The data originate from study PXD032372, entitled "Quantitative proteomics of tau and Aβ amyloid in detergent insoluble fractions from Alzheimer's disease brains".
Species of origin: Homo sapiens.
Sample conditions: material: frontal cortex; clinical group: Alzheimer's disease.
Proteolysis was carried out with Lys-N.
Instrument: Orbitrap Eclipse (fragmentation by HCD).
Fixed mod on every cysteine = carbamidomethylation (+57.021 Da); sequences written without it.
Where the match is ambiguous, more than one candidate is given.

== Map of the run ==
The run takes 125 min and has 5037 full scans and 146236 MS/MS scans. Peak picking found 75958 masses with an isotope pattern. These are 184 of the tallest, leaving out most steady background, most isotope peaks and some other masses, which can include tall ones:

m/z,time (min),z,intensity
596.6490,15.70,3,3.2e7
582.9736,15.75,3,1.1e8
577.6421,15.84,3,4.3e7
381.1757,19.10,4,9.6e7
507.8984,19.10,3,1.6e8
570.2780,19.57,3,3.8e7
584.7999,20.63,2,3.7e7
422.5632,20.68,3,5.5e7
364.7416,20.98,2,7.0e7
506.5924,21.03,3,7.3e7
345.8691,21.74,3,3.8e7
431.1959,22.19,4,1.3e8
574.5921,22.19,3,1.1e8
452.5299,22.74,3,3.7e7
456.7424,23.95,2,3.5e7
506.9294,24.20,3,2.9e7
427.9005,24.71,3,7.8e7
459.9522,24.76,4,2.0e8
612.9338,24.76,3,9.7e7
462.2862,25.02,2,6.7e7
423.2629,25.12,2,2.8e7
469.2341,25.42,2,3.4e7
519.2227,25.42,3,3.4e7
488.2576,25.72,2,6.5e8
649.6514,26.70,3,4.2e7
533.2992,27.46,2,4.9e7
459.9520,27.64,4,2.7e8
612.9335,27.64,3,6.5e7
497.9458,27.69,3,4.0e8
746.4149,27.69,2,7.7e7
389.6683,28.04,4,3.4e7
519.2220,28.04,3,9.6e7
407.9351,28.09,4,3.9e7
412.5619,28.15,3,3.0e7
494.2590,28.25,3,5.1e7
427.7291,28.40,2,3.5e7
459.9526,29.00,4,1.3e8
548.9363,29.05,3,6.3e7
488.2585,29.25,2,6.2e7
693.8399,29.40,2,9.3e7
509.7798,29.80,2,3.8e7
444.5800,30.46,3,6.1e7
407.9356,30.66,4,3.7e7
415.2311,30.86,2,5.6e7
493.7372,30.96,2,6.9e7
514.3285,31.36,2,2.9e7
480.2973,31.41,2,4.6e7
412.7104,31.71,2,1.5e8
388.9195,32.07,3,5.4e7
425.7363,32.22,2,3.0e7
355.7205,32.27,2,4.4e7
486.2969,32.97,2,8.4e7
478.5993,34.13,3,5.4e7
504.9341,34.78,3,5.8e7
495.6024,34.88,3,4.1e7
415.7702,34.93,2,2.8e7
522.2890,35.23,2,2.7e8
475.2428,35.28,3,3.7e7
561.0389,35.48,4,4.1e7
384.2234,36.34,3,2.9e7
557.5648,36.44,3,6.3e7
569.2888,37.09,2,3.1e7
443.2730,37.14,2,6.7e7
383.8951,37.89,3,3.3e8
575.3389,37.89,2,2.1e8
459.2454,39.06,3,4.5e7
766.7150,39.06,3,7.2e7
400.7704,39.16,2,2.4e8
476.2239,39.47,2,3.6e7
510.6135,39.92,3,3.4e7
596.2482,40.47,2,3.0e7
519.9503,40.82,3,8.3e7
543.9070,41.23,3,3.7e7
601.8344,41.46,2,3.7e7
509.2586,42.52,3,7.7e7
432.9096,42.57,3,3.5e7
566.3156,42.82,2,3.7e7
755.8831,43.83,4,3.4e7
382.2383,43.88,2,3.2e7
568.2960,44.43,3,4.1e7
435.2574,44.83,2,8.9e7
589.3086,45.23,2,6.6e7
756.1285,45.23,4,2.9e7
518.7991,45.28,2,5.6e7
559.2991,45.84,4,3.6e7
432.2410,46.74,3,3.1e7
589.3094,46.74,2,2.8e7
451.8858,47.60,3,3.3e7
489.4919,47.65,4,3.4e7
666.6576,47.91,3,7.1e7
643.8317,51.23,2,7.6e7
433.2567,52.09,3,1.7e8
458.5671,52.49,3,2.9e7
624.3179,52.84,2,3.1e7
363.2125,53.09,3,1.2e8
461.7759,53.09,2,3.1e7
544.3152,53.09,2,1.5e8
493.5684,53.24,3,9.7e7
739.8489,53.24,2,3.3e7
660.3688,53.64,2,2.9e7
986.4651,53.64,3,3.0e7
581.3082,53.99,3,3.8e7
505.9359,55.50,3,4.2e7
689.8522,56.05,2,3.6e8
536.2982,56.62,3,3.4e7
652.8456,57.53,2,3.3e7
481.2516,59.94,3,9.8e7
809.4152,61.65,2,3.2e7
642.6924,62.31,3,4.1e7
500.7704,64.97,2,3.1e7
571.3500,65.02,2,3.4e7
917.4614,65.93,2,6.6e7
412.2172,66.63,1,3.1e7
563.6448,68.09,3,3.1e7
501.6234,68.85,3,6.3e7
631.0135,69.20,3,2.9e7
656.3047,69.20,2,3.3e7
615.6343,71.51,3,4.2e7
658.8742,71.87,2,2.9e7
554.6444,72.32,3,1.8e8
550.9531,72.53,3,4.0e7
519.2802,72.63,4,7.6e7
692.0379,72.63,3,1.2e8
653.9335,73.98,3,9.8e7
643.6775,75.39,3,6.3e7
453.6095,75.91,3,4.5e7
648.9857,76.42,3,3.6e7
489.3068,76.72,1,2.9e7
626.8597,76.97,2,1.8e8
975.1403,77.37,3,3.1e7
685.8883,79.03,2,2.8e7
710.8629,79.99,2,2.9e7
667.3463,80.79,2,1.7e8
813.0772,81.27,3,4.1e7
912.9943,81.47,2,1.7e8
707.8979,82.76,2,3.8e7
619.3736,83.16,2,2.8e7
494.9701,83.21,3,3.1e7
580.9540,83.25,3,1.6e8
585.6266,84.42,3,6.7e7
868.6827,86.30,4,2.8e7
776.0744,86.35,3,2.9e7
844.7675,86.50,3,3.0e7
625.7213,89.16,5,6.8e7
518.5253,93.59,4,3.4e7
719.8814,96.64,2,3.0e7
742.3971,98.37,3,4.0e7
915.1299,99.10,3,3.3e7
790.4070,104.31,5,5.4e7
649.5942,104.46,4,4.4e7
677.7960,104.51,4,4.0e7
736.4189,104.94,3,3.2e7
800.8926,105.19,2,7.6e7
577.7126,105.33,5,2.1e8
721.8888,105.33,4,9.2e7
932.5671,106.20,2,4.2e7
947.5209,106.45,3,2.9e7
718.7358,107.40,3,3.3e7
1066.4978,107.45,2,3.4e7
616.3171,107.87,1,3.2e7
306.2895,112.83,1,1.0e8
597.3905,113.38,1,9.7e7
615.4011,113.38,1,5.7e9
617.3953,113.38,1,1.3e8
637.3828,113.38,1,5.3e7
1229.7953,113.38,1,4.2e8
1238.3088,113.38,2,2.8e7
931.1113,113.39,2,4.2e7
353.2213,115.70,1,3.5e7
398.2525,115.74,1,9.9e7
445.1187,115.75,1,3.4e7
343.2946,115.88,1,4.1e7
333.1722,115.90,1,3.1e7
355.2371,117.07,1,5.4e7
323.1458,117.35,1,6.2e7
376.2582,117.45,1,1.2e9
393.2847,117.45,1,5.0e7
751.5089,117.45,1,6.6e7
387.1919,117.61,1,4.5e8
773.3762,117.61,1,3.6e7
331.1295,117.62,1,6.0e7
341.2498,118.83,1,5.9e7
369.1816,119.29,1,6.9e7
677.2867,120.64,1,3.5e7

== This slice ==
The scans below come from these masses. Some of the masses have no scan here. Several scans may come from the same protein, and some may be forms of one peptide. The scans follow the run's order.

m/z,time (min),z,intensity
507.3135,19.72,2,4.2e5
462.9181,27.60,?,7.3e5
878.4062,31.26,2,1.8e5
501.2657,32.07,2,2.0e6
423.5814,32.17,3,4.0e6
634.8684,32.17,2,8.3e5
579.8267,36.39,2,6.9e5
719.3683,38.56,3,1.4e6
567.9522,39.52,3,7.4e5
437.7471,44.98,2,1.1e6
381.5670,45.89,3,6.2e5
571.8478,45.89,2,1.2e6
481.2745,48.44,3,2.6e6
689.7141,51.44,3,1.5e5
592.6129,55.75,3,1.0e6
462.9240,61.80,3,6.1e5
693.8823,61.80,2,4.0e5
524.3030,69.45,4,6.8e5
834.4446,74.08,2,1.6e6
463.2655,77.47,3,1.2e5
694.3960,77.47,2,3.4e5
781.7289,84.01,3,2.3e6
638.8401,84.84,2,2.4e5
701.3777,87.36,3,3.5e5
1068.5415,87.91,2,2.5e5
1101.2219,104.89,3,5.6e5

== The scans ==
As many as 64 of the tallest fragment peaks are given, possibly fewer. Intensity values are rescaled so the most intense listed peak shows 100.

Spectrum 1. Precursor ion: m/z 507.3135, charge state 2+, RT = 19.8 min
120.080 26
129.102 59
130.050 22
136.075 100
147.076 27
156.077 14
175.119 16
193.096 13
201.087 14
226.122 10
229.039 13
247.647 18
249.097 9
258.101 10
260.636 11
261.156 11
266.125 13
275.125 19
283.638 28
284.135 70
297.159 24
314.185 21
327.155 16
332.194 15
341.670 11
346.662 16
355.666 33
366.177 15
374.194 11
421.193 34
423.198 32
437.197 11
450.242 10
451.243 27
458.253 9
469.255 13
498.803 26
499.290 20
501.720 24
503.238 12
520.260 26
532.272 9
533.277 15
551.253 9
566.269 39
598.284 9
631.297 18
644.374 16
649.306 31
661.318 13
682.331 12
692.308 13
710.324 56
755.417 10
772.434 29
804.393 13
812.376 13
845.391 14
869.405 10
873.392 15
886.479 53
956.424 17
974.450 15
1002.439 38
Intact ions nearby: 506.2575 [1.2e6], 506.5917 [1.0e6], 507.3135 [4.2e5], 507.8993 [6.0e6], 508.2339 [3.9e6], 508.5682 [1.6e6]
Assigned peaks: 175.12 is y_1, 314.19 is y_5-NH3 2+, 498.80 is prec-NH3 2+, 499.29 is b_4, 644.37 is y_5, 755.42 is y_6-NH3, 772.43 is y_6
Rank 1: KLQEALRR (confidence 65%); else KLEQLARR (confidence 20%)
From: Plectin (PLEC, Q15149), if the peptide is right

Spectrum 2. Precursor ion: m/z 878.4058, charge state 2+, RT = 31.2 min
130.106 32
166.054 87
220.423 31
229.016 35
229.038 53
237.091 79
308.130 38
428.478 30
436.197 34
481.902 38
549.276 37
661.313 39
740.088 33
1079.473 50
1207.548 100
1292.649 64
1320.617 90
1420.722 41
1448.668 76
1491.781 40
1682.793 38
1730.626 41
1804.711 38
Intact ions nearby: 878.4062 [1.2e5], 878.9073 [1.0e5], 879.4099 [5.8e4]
Assigned peaks: 166.05 is y_1, 237.09 is y_2, 308.13 is y_3, 549.28 is y_5, 1079.47 is b_10, 1207.55 is b_11, 1320.62 is b_12, 1448.67 is b_13
Rank 1: RQAYTGNNSSQIQAAM[Oxidation] (confidence 90%)
From: Mitochondrial import receptor subunit TOM70 (TOMM70, O94826)

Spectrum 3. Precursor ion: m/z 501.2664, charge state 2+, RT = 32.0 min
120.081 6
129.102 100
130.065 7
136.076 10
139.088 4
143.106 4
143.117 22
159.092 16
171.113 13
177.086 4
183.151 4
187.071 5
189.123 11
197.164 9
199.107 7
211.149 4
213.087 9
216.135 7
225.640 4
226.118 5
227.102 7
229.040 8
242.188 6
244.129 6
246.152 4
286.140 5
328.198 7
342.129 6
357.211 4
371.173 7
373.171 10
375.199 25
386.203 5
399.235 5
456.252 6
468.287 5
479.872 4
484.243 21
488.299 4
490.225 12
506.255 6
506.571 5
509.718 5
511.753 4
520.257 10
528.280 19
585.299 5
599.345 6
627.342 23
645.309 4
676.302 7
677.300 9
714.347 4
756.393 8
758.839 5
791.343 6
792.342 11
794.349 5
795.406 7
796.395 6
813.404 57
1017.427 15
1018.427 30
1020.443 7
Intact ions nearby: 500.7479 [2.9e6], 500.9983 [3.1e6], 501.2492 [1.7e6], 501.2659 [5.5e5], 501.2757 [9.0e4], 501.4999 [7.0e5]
Assigned peaks: 171.11 is y_2-H2O, 189.12 is y_2, 286.14 is internal VEG, 328.20 is b_3, 399.24 is b_4, 456.25 is y_5-H2O, 528.28 is b_5, 585.30 is y_6-H2O, 627.34 is b_6, 756.39 is b_7, 795.41 is b_8-H2O, 796.40 is b_8-NH3, 813.40 is b_8
Rank 1: KAQAEVEGLG (confidence 99%)
From: Plectin (PLEC, Q15149)
Looks chimeric with: KIKDPDASKPEDWDERA/4 at m/z 500.75, with 242.19 is b_2, 375.20 is y_3, 490.23 is y_4, 676.30 is y_5, 1017.43 is y_8

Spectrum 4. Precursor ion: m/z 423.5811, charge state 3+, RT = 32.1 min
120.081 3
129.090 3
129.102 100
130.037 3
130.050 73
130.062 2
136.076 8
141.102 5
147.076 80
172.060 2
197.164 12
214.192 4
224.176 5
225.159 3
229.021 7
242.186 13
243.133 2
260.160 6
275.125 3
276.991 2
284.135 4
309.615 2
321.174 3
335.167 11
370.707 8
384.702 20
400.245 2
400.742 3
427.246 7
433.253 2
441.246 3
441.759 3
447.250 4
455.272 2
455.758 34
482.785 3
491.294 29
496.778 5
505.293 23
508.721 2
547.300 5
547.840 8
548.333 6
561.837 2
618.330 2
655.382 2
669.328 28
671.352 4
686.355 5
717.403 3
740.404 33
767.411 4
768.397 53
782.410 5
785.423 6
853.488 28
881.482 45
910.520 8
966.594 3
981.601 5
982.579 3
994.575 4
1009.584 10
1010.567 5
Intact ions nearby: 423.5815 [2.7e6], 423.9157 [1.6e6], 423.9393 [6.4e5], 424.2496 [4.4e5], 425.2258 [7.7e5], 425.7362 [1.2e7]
Assigned peaks: 130.05 is y_1-NH3, 147.08 is y_1, 214.19 is a_2, 224.18 is b_2-H2O, 225.16 is b_2-NH3, 242.19 is b_2, 243.13 is y_2-NH3, 260.16 is y_2, 447.25 is b_8-NH3 2+, 455.76 is b_8 2+, 496.78 is b_9-NH3 2+, 505.29 is b_9 2+, 561.84 is b_10 2+, 669.33 is internal PETRGQ, 910.52 is b_8, 1009.58 is b_9
Rank 1: KLPETRGQVLQ (confidence 90%)
From: Synaptic vesicle glycoprotein 2A (SV2A, Q7L0J3)

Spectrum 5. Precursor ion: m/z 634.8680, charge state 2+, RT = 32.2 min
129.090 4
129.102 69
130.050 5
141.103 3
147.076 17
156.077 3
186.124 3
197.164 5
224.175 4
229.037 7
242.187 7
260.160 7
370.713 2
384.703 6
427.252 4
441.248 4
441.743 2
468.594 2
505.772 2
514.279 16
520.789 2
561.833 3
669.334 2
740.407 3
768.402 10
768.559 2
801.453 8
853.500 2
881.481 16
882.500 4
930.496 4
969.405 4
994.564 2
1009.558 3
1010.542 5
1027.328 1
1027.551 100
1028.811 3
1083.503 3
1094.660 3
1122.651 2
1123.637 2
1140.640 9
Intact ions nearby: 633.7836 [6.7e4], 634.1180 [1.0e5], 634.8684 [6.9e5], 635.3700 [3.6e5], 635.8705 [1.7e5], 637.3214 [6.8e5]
The same neutral mass as scan 4, in a different charge state and at about the same time. The peaks in common include that scan's b_2, b_10 2+, y_1 and y_2.
Assigned peaks: 130.05 is y_1-NH3, 147.08 is y_1, 224.18 is b_2-H2O, 242.19 is b_2, 260.16 is y_2, 505.77 is y_9-NH3 2+, 514.28 is y_9 2+, 561.83 is b_10 2+, 669.33 is internal PETRGQ, 801.45 is y_7, 930.50 is y_8, 1027.55 is y_9, 1094.66 is a_10, 1122.65 is b_10, 1140.64 is y_10
Rank 1: KLPETRGQVLQ (confidence 98%)
From: Synaptic vesicle glycoprotein 2A (SV2A, Q7L0J3)

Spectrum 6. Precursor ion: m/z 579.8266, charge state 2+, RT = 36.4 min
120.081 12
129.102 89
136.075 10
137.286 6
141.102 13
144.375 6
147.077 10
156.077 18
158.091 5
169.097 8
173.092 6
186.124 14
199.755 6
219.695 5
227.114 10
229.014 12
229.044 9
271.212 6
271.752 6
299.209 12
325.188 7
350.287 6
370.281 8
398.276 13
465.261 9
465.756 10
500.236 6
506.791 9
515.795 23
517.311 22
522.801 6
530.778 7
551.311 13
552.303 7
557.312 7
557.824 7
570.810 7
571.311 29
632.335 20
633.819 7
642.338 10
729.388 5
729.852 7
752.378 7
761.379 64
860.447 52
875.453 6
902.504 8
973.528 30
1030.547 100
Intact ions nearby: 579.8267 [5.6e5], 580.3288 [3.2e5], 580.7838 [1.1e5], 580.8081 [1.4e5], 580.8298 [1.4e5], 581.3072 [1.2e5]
Assigned peaks: 147.08 is y_1, 169.10 is b_2-NH3, 186.12 is b_2, 271.21 is a_3, 299.21 is b_3, 370.28 is a_4, 398.28 is b_4, 506.79 is b_9 2+, 517.31 is y_4, 571.31 is prec-NH3 2+, 632.34 is y_5, 642.34 is b_6, 761.38 is y_6, 860.45 is y_7, 973.53 is y_8, 1030.55 is y_9
Rank 1: KGLVEDTLRQ (confidence 99%)
From: Plectin (PLEC, Q15149)

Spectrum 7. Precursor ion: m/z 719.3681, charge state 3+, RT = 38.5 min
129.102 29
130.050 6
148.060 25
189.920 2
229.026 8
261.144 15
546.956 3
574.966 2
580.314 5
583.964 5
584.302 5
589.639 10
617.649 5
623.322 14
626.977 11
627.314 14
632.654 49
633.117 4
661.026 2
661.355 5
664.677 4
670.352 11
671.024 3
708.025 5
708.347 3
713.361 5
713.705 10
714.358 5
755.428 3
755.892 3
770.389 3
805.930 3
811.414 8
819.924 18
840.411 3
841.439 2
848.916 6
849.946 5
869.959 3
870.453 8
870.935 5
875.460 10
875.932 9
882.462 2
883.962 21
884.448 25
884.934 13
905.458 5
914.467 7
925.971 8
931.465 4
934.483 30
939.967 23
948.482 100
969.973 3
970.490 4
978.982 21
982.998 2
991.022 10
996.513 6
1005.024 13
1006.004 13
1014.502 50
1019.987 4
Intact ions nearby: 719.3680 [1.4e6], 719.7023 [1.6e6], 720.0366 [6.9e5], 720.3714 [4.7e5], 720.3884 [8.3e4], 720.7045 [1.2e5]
Assigned peaks: 130.05 is y_1-H2O, 148.06 is y_1, 261.14 is y_2, 713.36 is prec-H2O 3+, 811.41 is b_14-NH3 2+, 819.92 is b_14 2+, 849.95 is y_14 2+, 883.96 is b_15 2+, 905.46 is y_15-H2O 2+, 914.47 is y_15 2+, 939.97 is b_16-NH3 2+, 948.48 is b_16 2+, 969.97 is y_16-H2O 2+, 978.98 is y_16 2+, 996.51 is b_17-NH3 2+, 1005.02 is b_17 2+, 1014.50 is y_17 2+
Rank 1: KAEEQAVRQRELAEQELE (confidence 90%)
From: Plectin (PLEC, Q15149)

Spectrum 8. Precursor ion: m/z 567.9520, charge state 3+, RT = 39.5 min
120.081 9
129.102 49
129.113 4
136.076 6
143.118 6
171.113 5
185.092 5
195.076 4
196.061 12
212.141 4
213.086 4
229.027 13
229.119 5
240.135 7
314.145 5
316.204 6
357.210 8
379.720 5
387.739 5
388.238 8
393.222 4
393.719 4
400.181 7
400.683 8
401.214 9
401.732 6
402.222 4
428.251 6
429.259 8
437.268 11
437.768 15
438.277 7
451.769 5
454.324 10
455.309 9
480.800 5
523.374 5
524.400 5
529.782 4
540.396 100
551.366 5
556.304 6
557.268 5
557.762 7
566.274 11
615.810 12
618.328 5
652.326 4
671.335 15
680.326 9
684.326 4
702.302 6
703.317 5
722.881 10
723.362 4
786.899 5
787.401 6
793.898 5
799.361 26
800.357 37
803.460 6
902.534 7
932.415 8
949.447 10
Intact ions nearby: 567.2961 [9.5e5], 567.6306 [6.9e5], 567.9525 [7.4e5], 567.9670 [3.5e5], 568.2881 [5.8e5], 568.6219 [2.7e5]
Assigned peaks: 213.09 is y_2-NH3, 240.14 is b_2-H2O, 357.21 is b_3, 428.25 is b_4, 556.30 is b_5, 557.27 is b_10-H2O 2+, 557.76 is b_10-NH3 2+, 566.27 is b_10 2+, 615.81 is b_11 2+, 671.34 is b_6, 680.33 is b_12 2+, 793.90 is b_14 2+, 932.42 is b_8
Rank 1: KEVAQDCTKAVELNP (confidence 99%)
From: Mitochondrial import receptor subunit TOM70 (TOMM70, O94826)

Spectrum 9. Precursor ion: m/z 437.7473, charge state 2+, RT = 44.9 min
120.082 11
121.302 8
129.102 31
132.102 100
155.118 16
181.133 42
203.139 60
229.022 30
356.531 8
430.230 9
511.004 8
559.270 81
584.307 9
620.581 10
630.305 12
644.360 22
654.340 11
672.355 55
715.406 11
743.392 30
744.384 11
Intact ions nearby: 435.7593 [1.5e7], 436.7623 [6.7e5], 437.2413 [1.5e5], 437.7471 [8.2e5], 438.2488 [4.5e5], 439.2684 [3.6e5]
Assigned peaks: 132.10 is y_1, 203.14 is y_2, 430.23 is b_4, 559.27 is b_5, 644.36 is a_6, 654.34 is b_6-H2O, 672.36 is b_6, 743.39 is b_7
Rank 1: KTEAEIAL (confidence 99%)
From: Plectin (PLEC, Q15149)

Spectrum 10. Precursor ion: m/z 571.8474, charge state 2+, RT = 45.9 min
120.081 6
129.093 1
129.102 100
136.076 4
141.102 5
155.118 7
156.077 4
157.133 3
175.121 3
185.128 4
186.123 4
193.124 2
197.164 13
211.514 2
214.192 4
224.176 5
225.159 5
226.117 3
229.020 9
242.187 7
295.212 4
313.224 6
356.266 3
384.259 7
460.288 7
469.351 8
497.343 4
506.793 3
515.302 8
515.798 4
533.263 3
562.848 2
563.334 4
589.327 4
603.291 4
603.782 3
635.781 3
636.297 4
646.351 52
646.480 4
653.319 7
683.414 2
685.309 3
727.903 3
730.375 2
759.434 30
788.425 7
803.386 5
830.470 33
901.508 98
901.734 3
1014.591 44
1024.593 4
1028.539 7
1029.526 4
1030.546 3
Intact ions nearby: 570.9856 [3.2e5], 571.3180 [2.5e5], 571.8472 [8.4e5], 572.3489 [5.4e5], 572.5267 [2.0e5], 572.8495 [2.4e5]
Assigned peaks: 157.13 is internal LA-CO, 185.13 is internal LA, 214.19 is a_2, 224.18 is b_2-H2O, 225.16 is b_2-NH3, 242.19 is b_2, 295.21 is b_3-H2O, 313.22 is b_3, 356.27 is a_4, 384.26 is b_4, 460.29 is y_4, 469.35 is a_5, 497.34 is b_5, 562.85 is prec-H2O 2+, 563.33 is prec-NH3 2+, 589.33 is y_5, 646.35 is y_6, 683.41 is b_7, 759.43 is y_7, 830.47 is y_8, 901.51 is y_9, 1014.59 is y_10
Rank 1: KLAAIGEATRL (confidence 99%)
From: Plectin (PLEC, Q15149)

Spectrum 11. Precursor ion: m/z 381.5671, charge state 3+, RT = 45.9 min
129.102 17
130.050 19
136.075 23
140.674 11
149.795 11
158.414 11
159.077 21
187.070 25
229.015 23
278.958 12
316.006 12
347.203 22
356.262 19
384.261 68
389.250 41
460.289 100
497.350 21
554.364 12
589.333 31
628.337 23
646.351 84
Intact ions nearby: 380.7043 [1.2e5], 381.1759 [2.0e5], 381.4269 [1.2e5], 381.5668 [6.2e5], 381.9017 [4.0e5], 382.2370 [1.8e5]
Same neutral mass as scan 10, at another charge and at about the same time. Recurring here: that scan's b_4, b_5, y_4, y_5 and y_6.
Assigned peaks: 159.08 is internal GE-CO, 187.07 is internal GE, 384.26 is b_4, 389.25 is y_3, 460.29 is y_4, 497.35 is b_5, 554.36 is b_6, 589.33 is y_5, 628.34 is y_6-H2O, 646.35 is y_6
Rank 1: KLAAIGEATRL (confidence 99%)
From: Plectin (PLEC, Q15149)

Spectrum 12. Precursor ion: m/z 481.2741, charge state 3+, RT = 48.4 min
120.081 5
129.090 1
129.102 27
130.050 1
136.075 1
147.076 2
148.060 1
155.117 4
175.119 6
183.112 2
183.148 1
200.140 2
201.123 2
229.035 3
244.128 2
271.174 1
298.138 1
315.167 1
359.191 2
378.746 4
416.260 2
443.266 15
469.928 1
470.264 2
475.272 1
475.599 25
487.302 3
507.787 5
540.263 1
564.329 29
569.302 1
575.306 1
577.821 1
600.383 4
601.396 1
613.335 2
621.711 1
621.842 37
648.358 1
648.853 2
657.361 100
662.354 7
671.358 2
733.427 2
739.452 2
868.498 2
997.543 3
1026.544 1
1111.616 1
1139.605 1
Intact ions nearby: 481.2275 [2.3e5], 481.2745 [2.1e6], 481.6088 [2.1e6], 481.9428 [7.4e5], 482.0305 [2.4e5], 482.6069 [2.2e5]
Assigned peaks: 175.12 is y_1, 183.11 is b_2-NH3, 200.14 is b_2, 271.17 is y_2-NH3, 298.14 is b_3-NH3, 315.17 is b_3, 378.75 is y_6 2+, 416.26 is y_3, 443.27 is y_7 2+, 475.27 is prec-H2O 3+, 475.60 is prec-NH3 3+, 487.30 is y_4, 507.79 is y_8 2+, 540.26 is b_5-NH3, 564.33 is y_9 2+, 569.30 is b_10-NH3 2+, 600.38 is y_5, 613.34 is y_10-NH3 2+, 621.84 is y_10 2+, 648.36 is y_11-H2O 2+, 648.85 is y_11-NH3 2+, 657.36 is y_11 2+, 739.45 is y_6-NH3, 868.50 is y_7-NH3, 997.54 is y_8-NH3, 1026.54 is b_9
Rank 1: KADIEERLAQLR (confidence 99%)
From: Plectin (PLEC, Q15149)

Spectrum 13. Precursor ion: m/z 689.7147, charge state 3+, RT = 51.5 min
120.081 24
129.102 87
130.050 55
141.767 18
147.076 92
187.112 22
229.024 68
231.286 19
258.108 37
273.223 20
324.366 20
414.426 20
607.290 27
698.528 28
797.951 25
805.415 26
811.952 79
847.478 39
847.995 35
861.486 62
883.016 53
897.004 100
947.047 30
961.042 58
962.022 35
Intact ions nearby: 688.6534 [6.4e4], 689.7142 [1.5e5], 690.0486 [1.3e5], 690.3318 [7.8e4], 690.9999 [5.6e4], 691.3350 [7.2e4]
Assigned peaks: 130.05 is y_1-NH3, 147.08 is y_1, 258.11 is y_2-NH3, 811.95 is b_14 2+, 861.49 is b_15 2+, 897.00 is b_16 2+, 961.04 is b_17 2+
Rank 1: KANEALRLRLQAEEVAQQ (confidence 60%); else something unlisted (confidence 40%)
From: Plectin (PLEC, Q15149), if the peptide is right

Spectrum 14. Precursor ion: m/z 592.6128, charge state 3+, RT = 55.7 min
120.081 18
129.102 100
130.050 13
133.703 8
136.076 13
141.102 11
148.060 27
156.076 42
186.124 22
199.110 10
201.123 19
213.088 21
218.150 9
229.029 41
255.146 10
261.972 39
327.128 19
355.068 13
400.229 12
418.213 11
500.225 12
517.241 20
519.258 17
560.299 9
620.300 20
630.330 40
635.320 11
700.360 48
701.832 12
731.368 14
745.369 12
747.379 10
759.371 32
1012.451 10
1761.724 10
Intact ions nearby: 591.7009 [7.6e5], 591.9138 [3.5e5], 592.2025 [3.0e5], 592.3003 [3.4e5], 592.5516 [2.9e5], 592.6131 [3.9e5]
Assigned peaks: 136.08 is immonium Y, 156.08 is y_1, 255.15 is y_2, 327.13 is internal PDN, 418.21 is y_3, 500.23 is b_4-NH3, 517.24 is b_4, 519.26 is y_4, 620.30 is y_5, 630.33 is b_5, 759.37 is b_6
Rank 1: KCIDLEPDNATTYVH (confidence 99%)
From: Mitochondrial import receptor subunit TOM70 (TOMM70, O94826)

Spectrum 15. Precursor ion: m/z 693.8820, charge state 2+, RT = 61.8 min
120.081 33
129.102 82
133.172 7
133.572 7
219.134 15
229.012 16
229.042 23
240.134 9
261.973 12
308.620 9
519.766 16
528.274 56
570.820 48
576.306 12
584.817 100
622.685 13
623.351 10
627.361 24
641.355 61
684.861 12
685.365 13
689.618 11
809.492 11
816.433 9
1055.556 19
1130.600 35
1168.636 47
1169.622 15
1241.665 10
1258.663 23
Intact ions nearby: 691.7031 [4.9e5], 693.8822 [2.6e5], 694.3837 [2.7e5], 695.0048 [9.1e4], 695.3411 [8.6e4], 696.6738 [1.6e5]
Assigned peaks: 219.13 is y_2, 240.13 is b_2-NH3, 519.77 is b_9-NH3 2+, 528.27 is b_9 2+, 576.31 is b_10-NH3 2+, 584.82 is b_10 2+, 641.36 is b_11 2+, 685.37 is prec-NH3 2+, 1055.56 is b_9, 1130.60 is y_10, 1168.64 is b_10, 1258.66 is y_11
Rank 1: KQDLDRGLELIS (confidence 90%)
From: Mitochondrial import receptor subunit TOM70 (TOMM70, O94826)

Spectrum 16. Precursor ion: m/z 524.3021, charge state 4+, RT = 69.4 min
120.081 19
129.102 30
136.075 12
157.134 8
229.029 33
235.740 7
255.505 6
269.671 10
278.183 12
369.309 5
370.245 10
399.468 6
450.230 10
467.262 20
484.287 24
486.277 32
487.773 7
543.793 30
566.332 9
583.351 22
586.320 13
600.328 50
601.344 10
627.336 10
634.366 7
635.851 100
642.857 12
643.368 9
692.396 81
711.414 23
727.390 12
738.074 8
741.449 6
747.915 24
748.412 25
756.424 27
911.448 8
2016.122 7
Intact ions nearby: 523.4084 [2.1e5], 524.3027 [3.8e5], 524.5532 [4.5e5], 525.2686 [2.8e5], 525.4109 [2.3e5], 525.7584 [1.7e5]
Assigned peaks: 136.08 is immonium Y, 370.25 is b_3, 467.26 is b_4-NH3, 484.29 is b_4, 486.28 is y_7 2+, 543.79 is y_8 2+, 566.33 is b_5-NH3, 583.35 is b_5, 600.33 is y_9 2+, 627.34 is y_10-NH3 2+, 635.85 is y_10 2+, 692.40 is y_11 2+, 711.41 is b_6, 747.92 is y_12-NH3 2+, 748.41 is y_12-NH3 2+ M+1, 756.42 is y_12 2+
Rank 1: KLQNVQIALDYLRHRQV (confidence 99%)
From: Plectin (PLEC, Q15149)

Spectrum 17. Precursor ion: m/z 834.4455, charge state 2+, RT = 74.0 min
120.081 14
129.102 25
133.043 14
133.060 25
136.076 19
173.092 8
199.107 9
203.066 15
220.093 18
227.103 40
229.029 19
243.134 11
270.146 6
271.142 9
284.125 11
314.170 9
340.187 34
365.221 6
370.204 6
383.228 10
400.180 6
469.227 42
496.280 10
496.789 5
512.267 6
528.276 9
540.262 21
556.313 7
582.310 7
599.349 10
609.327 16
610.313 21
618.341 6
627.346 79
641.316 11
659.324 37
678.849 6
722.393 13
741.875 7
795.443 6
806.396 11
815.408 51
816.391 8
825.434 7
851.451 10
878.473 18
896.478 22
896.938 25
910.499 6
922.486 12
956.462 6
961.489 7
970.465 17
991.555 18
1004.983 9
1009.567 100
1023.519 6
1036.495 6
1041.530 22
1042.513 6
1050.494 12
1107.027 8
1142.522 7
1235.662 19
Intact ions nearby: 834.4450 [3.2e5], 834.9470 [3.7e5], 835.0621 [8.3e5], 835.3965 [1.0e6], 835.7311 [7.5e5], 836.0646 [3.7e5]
Assigned peaks: 173.09 is y_2-H2O, 270.15 is internal PAT, 271.14 is internal AQA, 314.17 is internal LEA, 340.19 is internal LPE, 383.23 is internal PATL, 400.18 is internal EAQA, 469.23 is internal PELE, 496.28 is b_10-H2O 2+, 528.28 is b_5, 540.26 is internal PELEA, 599.35 is a_6, 609.33 is b_6-H2O, 610.31 is b_6-NH3, 618.34 is b_12 2+, 627.35 is b_6, 641.32 is y_6-H2O, 659.32 is y_6, 795.44 is b_8, 825.43 is prec-H2O 2+, 878.47 is b_9-H2O, 896.48 is b_9, 991.56 is b_10-H2O, 1009.57 is b_10, 1023.52 is y_10-H2O, 1041.53 is y_10, 1235.66 is b_12
Rank 1: KEAQAVPATLPELEAT (confidence 90%)
From: Plectin (PLEC, Q15149)

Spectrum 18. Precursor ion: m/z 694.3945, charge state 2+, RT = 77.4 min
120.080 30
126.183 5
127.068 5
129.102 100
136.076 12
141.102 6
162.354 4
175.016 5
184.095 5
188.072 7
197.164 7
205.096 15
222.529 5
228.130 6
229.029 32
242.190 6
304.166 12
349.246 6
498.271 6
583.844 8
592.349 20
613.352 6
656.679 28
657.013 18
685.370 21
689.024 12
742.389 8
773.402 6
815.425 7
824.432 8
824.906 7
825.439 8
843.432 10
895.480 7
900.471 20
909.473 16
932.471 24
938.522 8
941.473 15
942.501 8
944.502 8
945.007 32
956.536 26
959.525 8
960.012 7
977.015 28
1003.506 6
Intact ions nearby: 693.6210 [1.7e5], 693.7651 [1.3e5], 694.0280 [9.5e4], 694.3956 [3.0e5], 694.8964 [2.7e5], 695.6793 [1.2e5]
Assigned peaks: 205.10 is y_1, 242.19 is b_2, 304.17 is y_2, 583.84 is b_10-NH3 2+, 592.35 is b_10 2+, 613.35 is b_5, 742.39 is b_6, 825.44 is b_7-H2O, 843.43 is b_7, 938.52 is b_8-H2O, 956.54 is b_8
Rank 1: KIELEETIKVW (confidence 99%)
From: NADH dehydrogenase [ubiquinone] 1 alpha subcomplex subunit 6 (NDUFA6, P56556)

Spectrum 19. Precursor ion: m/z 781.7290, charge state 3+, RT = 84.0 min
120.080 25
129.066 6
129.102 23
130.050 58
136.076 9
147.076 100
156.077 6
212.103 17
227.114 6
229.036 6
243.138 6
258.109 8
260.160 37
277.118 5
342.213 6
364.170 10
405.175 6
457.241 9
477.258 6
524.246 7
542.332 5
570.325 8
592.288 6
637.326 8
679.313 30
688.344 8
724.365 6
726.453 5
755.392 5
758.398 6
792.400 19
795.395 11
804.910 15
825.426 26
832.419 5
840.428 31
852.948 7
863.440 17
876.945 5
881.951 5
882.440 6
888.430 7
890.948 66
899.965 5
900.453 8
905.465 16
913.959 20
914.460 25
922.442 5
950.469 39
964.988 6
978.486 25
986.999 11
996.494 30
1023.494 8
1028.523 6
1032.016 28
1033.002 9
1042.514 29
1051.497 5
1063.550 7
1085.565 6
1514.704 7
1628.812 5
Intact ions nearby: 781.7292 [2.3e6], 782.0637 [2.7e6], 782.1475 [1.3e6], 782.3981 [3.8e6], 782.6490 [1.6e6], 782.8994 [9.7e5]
Assigned peaks: 120.08 is immonium F, 129.07 is y_1-H2O, 130.05 is y_1-NH3, 136.08 is immonium Y, 147.08 is y_1, 258.11 is internal EQ, 260.16 is y_2, 277.12 is internal FE, 342.21 is b_3, 405.18 is internal FEQ, 457.24 is b_4, 542.33 is a_5, 570.33 is b_5, 758.40 is b_7, 804.91 is b_14 2+, 840.43 is b_15 2+, 905.47 is b_8, 913.96 is b_16 2+, 914.46 is b_16 2+ M+1, 978.49 is b_17 2+, 1042.51 is b_18 2+
Rank 1: KNVDLSTFYQNRAAAFEQLQ (confidence 99%)
From: Mitochondrial import receptor subunit TOM70 (TOMM70, O94826)

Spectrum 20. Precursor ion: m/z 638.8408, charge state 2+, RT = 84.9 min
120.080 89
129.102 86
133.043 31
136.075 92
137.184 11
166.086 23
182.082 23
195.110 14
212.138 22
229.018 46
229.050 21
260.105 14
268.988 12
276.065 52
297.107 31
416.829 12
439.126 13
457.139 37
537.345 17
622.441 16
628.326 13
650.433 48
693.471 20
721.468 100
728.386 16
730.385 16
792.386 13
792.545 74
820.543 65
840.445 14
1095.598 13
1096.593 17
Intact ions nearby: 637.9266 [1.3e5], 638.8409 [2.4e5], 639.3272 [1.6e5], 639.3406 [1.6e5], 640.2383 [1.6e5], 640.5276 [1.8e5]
Assigned peaks: 133.04 is immonium C(cam), 136.08 is immonium Y, 182.08 is y_1, 260.11 is internal VC, 276.07 is internal CD, 297.11 is y_2, 439.13 is y_3-H2O, 457.14 is y_3, 537.35 is b_5, 622.44 is a_6, 650.43 is b_6, 693.47 is a_7, 721.47 is b_7, 792.55 is a_8, 820.54 is b_8, 1095.60 is b_10, 1096.59 is b_10 M+1
Rank 1: GRLPLLAVCDY (confidence 99%)
From: Plectin (PLEC, Q15149)

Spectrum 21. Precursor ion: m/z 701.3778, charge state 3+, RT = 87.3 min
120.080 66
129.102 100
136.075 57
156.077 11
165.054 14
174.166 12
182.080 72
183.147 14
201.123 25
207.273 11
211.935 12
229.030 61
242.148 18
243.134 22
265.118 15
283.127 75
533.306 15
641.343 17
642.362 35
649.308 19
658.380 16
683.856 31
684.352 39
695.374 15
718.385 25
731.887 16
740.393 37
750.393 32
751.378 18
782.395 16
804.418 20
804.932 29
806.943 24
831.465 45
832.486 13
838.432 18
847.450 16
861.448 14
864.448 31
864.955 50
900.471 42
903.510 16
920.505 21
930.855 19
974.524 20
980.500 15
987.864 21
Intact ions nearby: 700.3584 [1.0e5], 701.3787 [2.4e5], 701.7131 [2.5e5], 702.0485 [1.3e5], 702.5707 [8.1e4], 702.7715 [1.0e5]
Assigned peaks: 120.08 is b_2-H2O 2+, 136.08 is immonium Y, 182.08 is y_1, 201.12 is internal VT, 242.15 is internal LQ, 243.13 is internal EL, 265.12 is y_2-H2O, 283.13 is y_2, 533.31 is b_4, 683.86 is b_11 2+, 684.35 is y_11-NH3 2+, 695.37 is prec-H2O 3+, 718.39 is b_6, 731.89 is b_12-NH3 2+, 740.39 is b_12 2+, 804.42 is b_13 2+, 831.47 is b_7, 847.45 is y_7-H2O
Rank 1: KQYINAIKDYELQLVTY (confidence 99%)
From: Plectin (PLEC, Q15149)

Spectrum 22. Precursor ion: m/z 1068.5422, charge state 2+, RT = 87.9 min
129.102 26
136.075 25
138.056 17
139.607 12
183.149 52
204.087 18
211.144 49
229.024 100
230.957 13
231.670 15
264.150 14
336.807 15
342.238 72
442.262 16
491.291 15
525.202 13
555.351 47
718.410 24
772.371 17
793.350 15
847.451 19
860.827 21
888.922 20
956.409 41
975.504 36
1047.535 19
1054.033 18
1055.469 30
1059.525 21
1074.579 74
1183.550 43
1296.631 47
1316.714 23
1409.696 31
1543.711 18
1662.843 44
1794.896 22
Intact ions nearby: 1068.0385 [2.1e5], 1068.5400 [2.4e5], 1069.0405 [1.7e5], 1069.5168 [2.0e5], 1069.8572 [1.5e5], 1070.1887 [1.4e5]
Assigned peaks: none made
Rank 1: no reliable match

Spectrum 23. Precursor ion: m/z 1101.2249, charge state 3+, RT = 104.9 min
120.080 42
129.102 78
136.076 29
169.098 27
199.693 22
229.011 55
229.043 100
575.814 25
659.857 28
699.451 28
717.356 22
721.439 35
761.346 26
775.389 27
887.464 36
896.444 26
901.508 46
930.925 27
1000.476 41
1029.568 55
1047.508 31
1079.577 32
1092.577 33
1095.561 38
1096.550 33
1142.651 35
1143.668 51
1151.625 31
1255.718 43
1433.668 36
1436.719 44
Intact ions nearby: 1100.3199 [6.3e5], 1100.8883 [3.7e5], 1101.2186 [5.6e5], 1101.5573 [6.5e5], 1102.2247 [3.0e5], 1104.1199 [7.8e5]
Assigned peaks: 699.45 is y_7, 717.36 is b_6, 887.46 is b_8, 901.51 is y_9, 1029.57 is y_10, 1142.65 is y_11
Rank 1: KLQM[Oxidation]EAGLCEEQLNQADALLQSDVRLLAAG picked at isotope +1 (confidence 80%); else KLQM[Oxidation]EAGLCEEQLN[Deamidated]QADALLQSDVRLLAAG (confidence 5%); else something unlisted (confidence 15%)
From: Plectin (PLEC, Q15149)

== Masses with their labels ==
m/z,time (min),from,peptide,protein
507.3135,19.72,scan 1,KLQEALRR (uncertain),"PLEC, if the peptide is right"
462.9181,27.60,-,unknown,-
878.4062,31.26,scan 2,RQAYTGNNSSQIQAAM[Oxidation],TOMM70
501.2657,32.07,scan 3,KAQAEVEGLG,PLEC
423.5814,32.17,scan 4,KLPETRGQVLQ,SV2A
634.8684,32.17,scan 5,KLPETRGQVLQ,SV2A
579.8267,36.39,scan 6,KGLVEDTLRQ,PLEC
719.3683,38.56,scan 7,KAEEQAVRQRELAEQELE,PLEC
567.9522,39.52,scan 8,KEVAQDCTKAVELNP,TOMM70
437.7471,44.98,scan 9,KTEAEIAL,PLEC
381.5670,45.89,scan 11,KLAAIGEATRL,PLEC
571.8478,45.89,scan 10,KLAAIGEATRL,PLEC
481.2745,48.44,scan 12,KADIEERLAQLR,PLEC
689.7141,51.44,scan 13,KANEALRLRLQAEEVAQQ (uncertain),"PLEC, if the peptide is right"
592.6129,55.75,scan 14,KCIDLEPDNATTYVH,TOMM70
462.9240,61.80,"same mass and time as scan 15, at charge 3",KQDLDRGLELIS,TOMM70
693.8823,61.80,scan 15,KQDLDRGLELIS,TOMM70
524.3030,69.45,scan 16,KLQNVQIALDYLRHRQV,PLEC
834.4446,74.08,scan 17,KEAQAVPATLPELEAT,PLEC
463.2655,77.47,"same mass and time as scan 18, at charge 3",KIELEETIKVW,NDUFA6
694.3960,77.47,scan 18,KIELEETIKVW,NDUFA6
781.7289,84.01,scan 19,KNVDLSTFYQNRAAAFEQLQ,TOMM70
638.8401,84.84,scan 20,GRLPLLAVCDY,PLEC
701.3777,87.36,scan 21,KQYINAIKDYELQLVTY,PLEC
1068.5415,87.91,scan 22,unknown,-
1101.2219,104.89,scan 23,KLQM[Oxidation]EAGLCEEQLNQADALLQSDVRLLAAG picked at isotope +1 (uncertain),PLEC

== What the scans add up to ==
- Scans 2, 8, 14, 15 and 19: 5 peptides of Mitochondrial import receptor subunit TOM70 (TOMM70, O94826). These scans cover residues 148-167, 170-184, 447-462, 501-515 and 524-535 of its 608 residues.
- Scans 3, 6, 7, 9, 10, 11, 12, 16, 17, 20, 21 and 23: 11 peptides of Plectin (PLEC, Q15149). These scans cover residues 236-252, 537-566, 942-952, 1165-1174, 1250-1265, 1410-1426, 1815-1832, 1975-1993, 2025-2036 and 2047-2056 of its 4684 residues. Scans 1 and 13 may belong here too.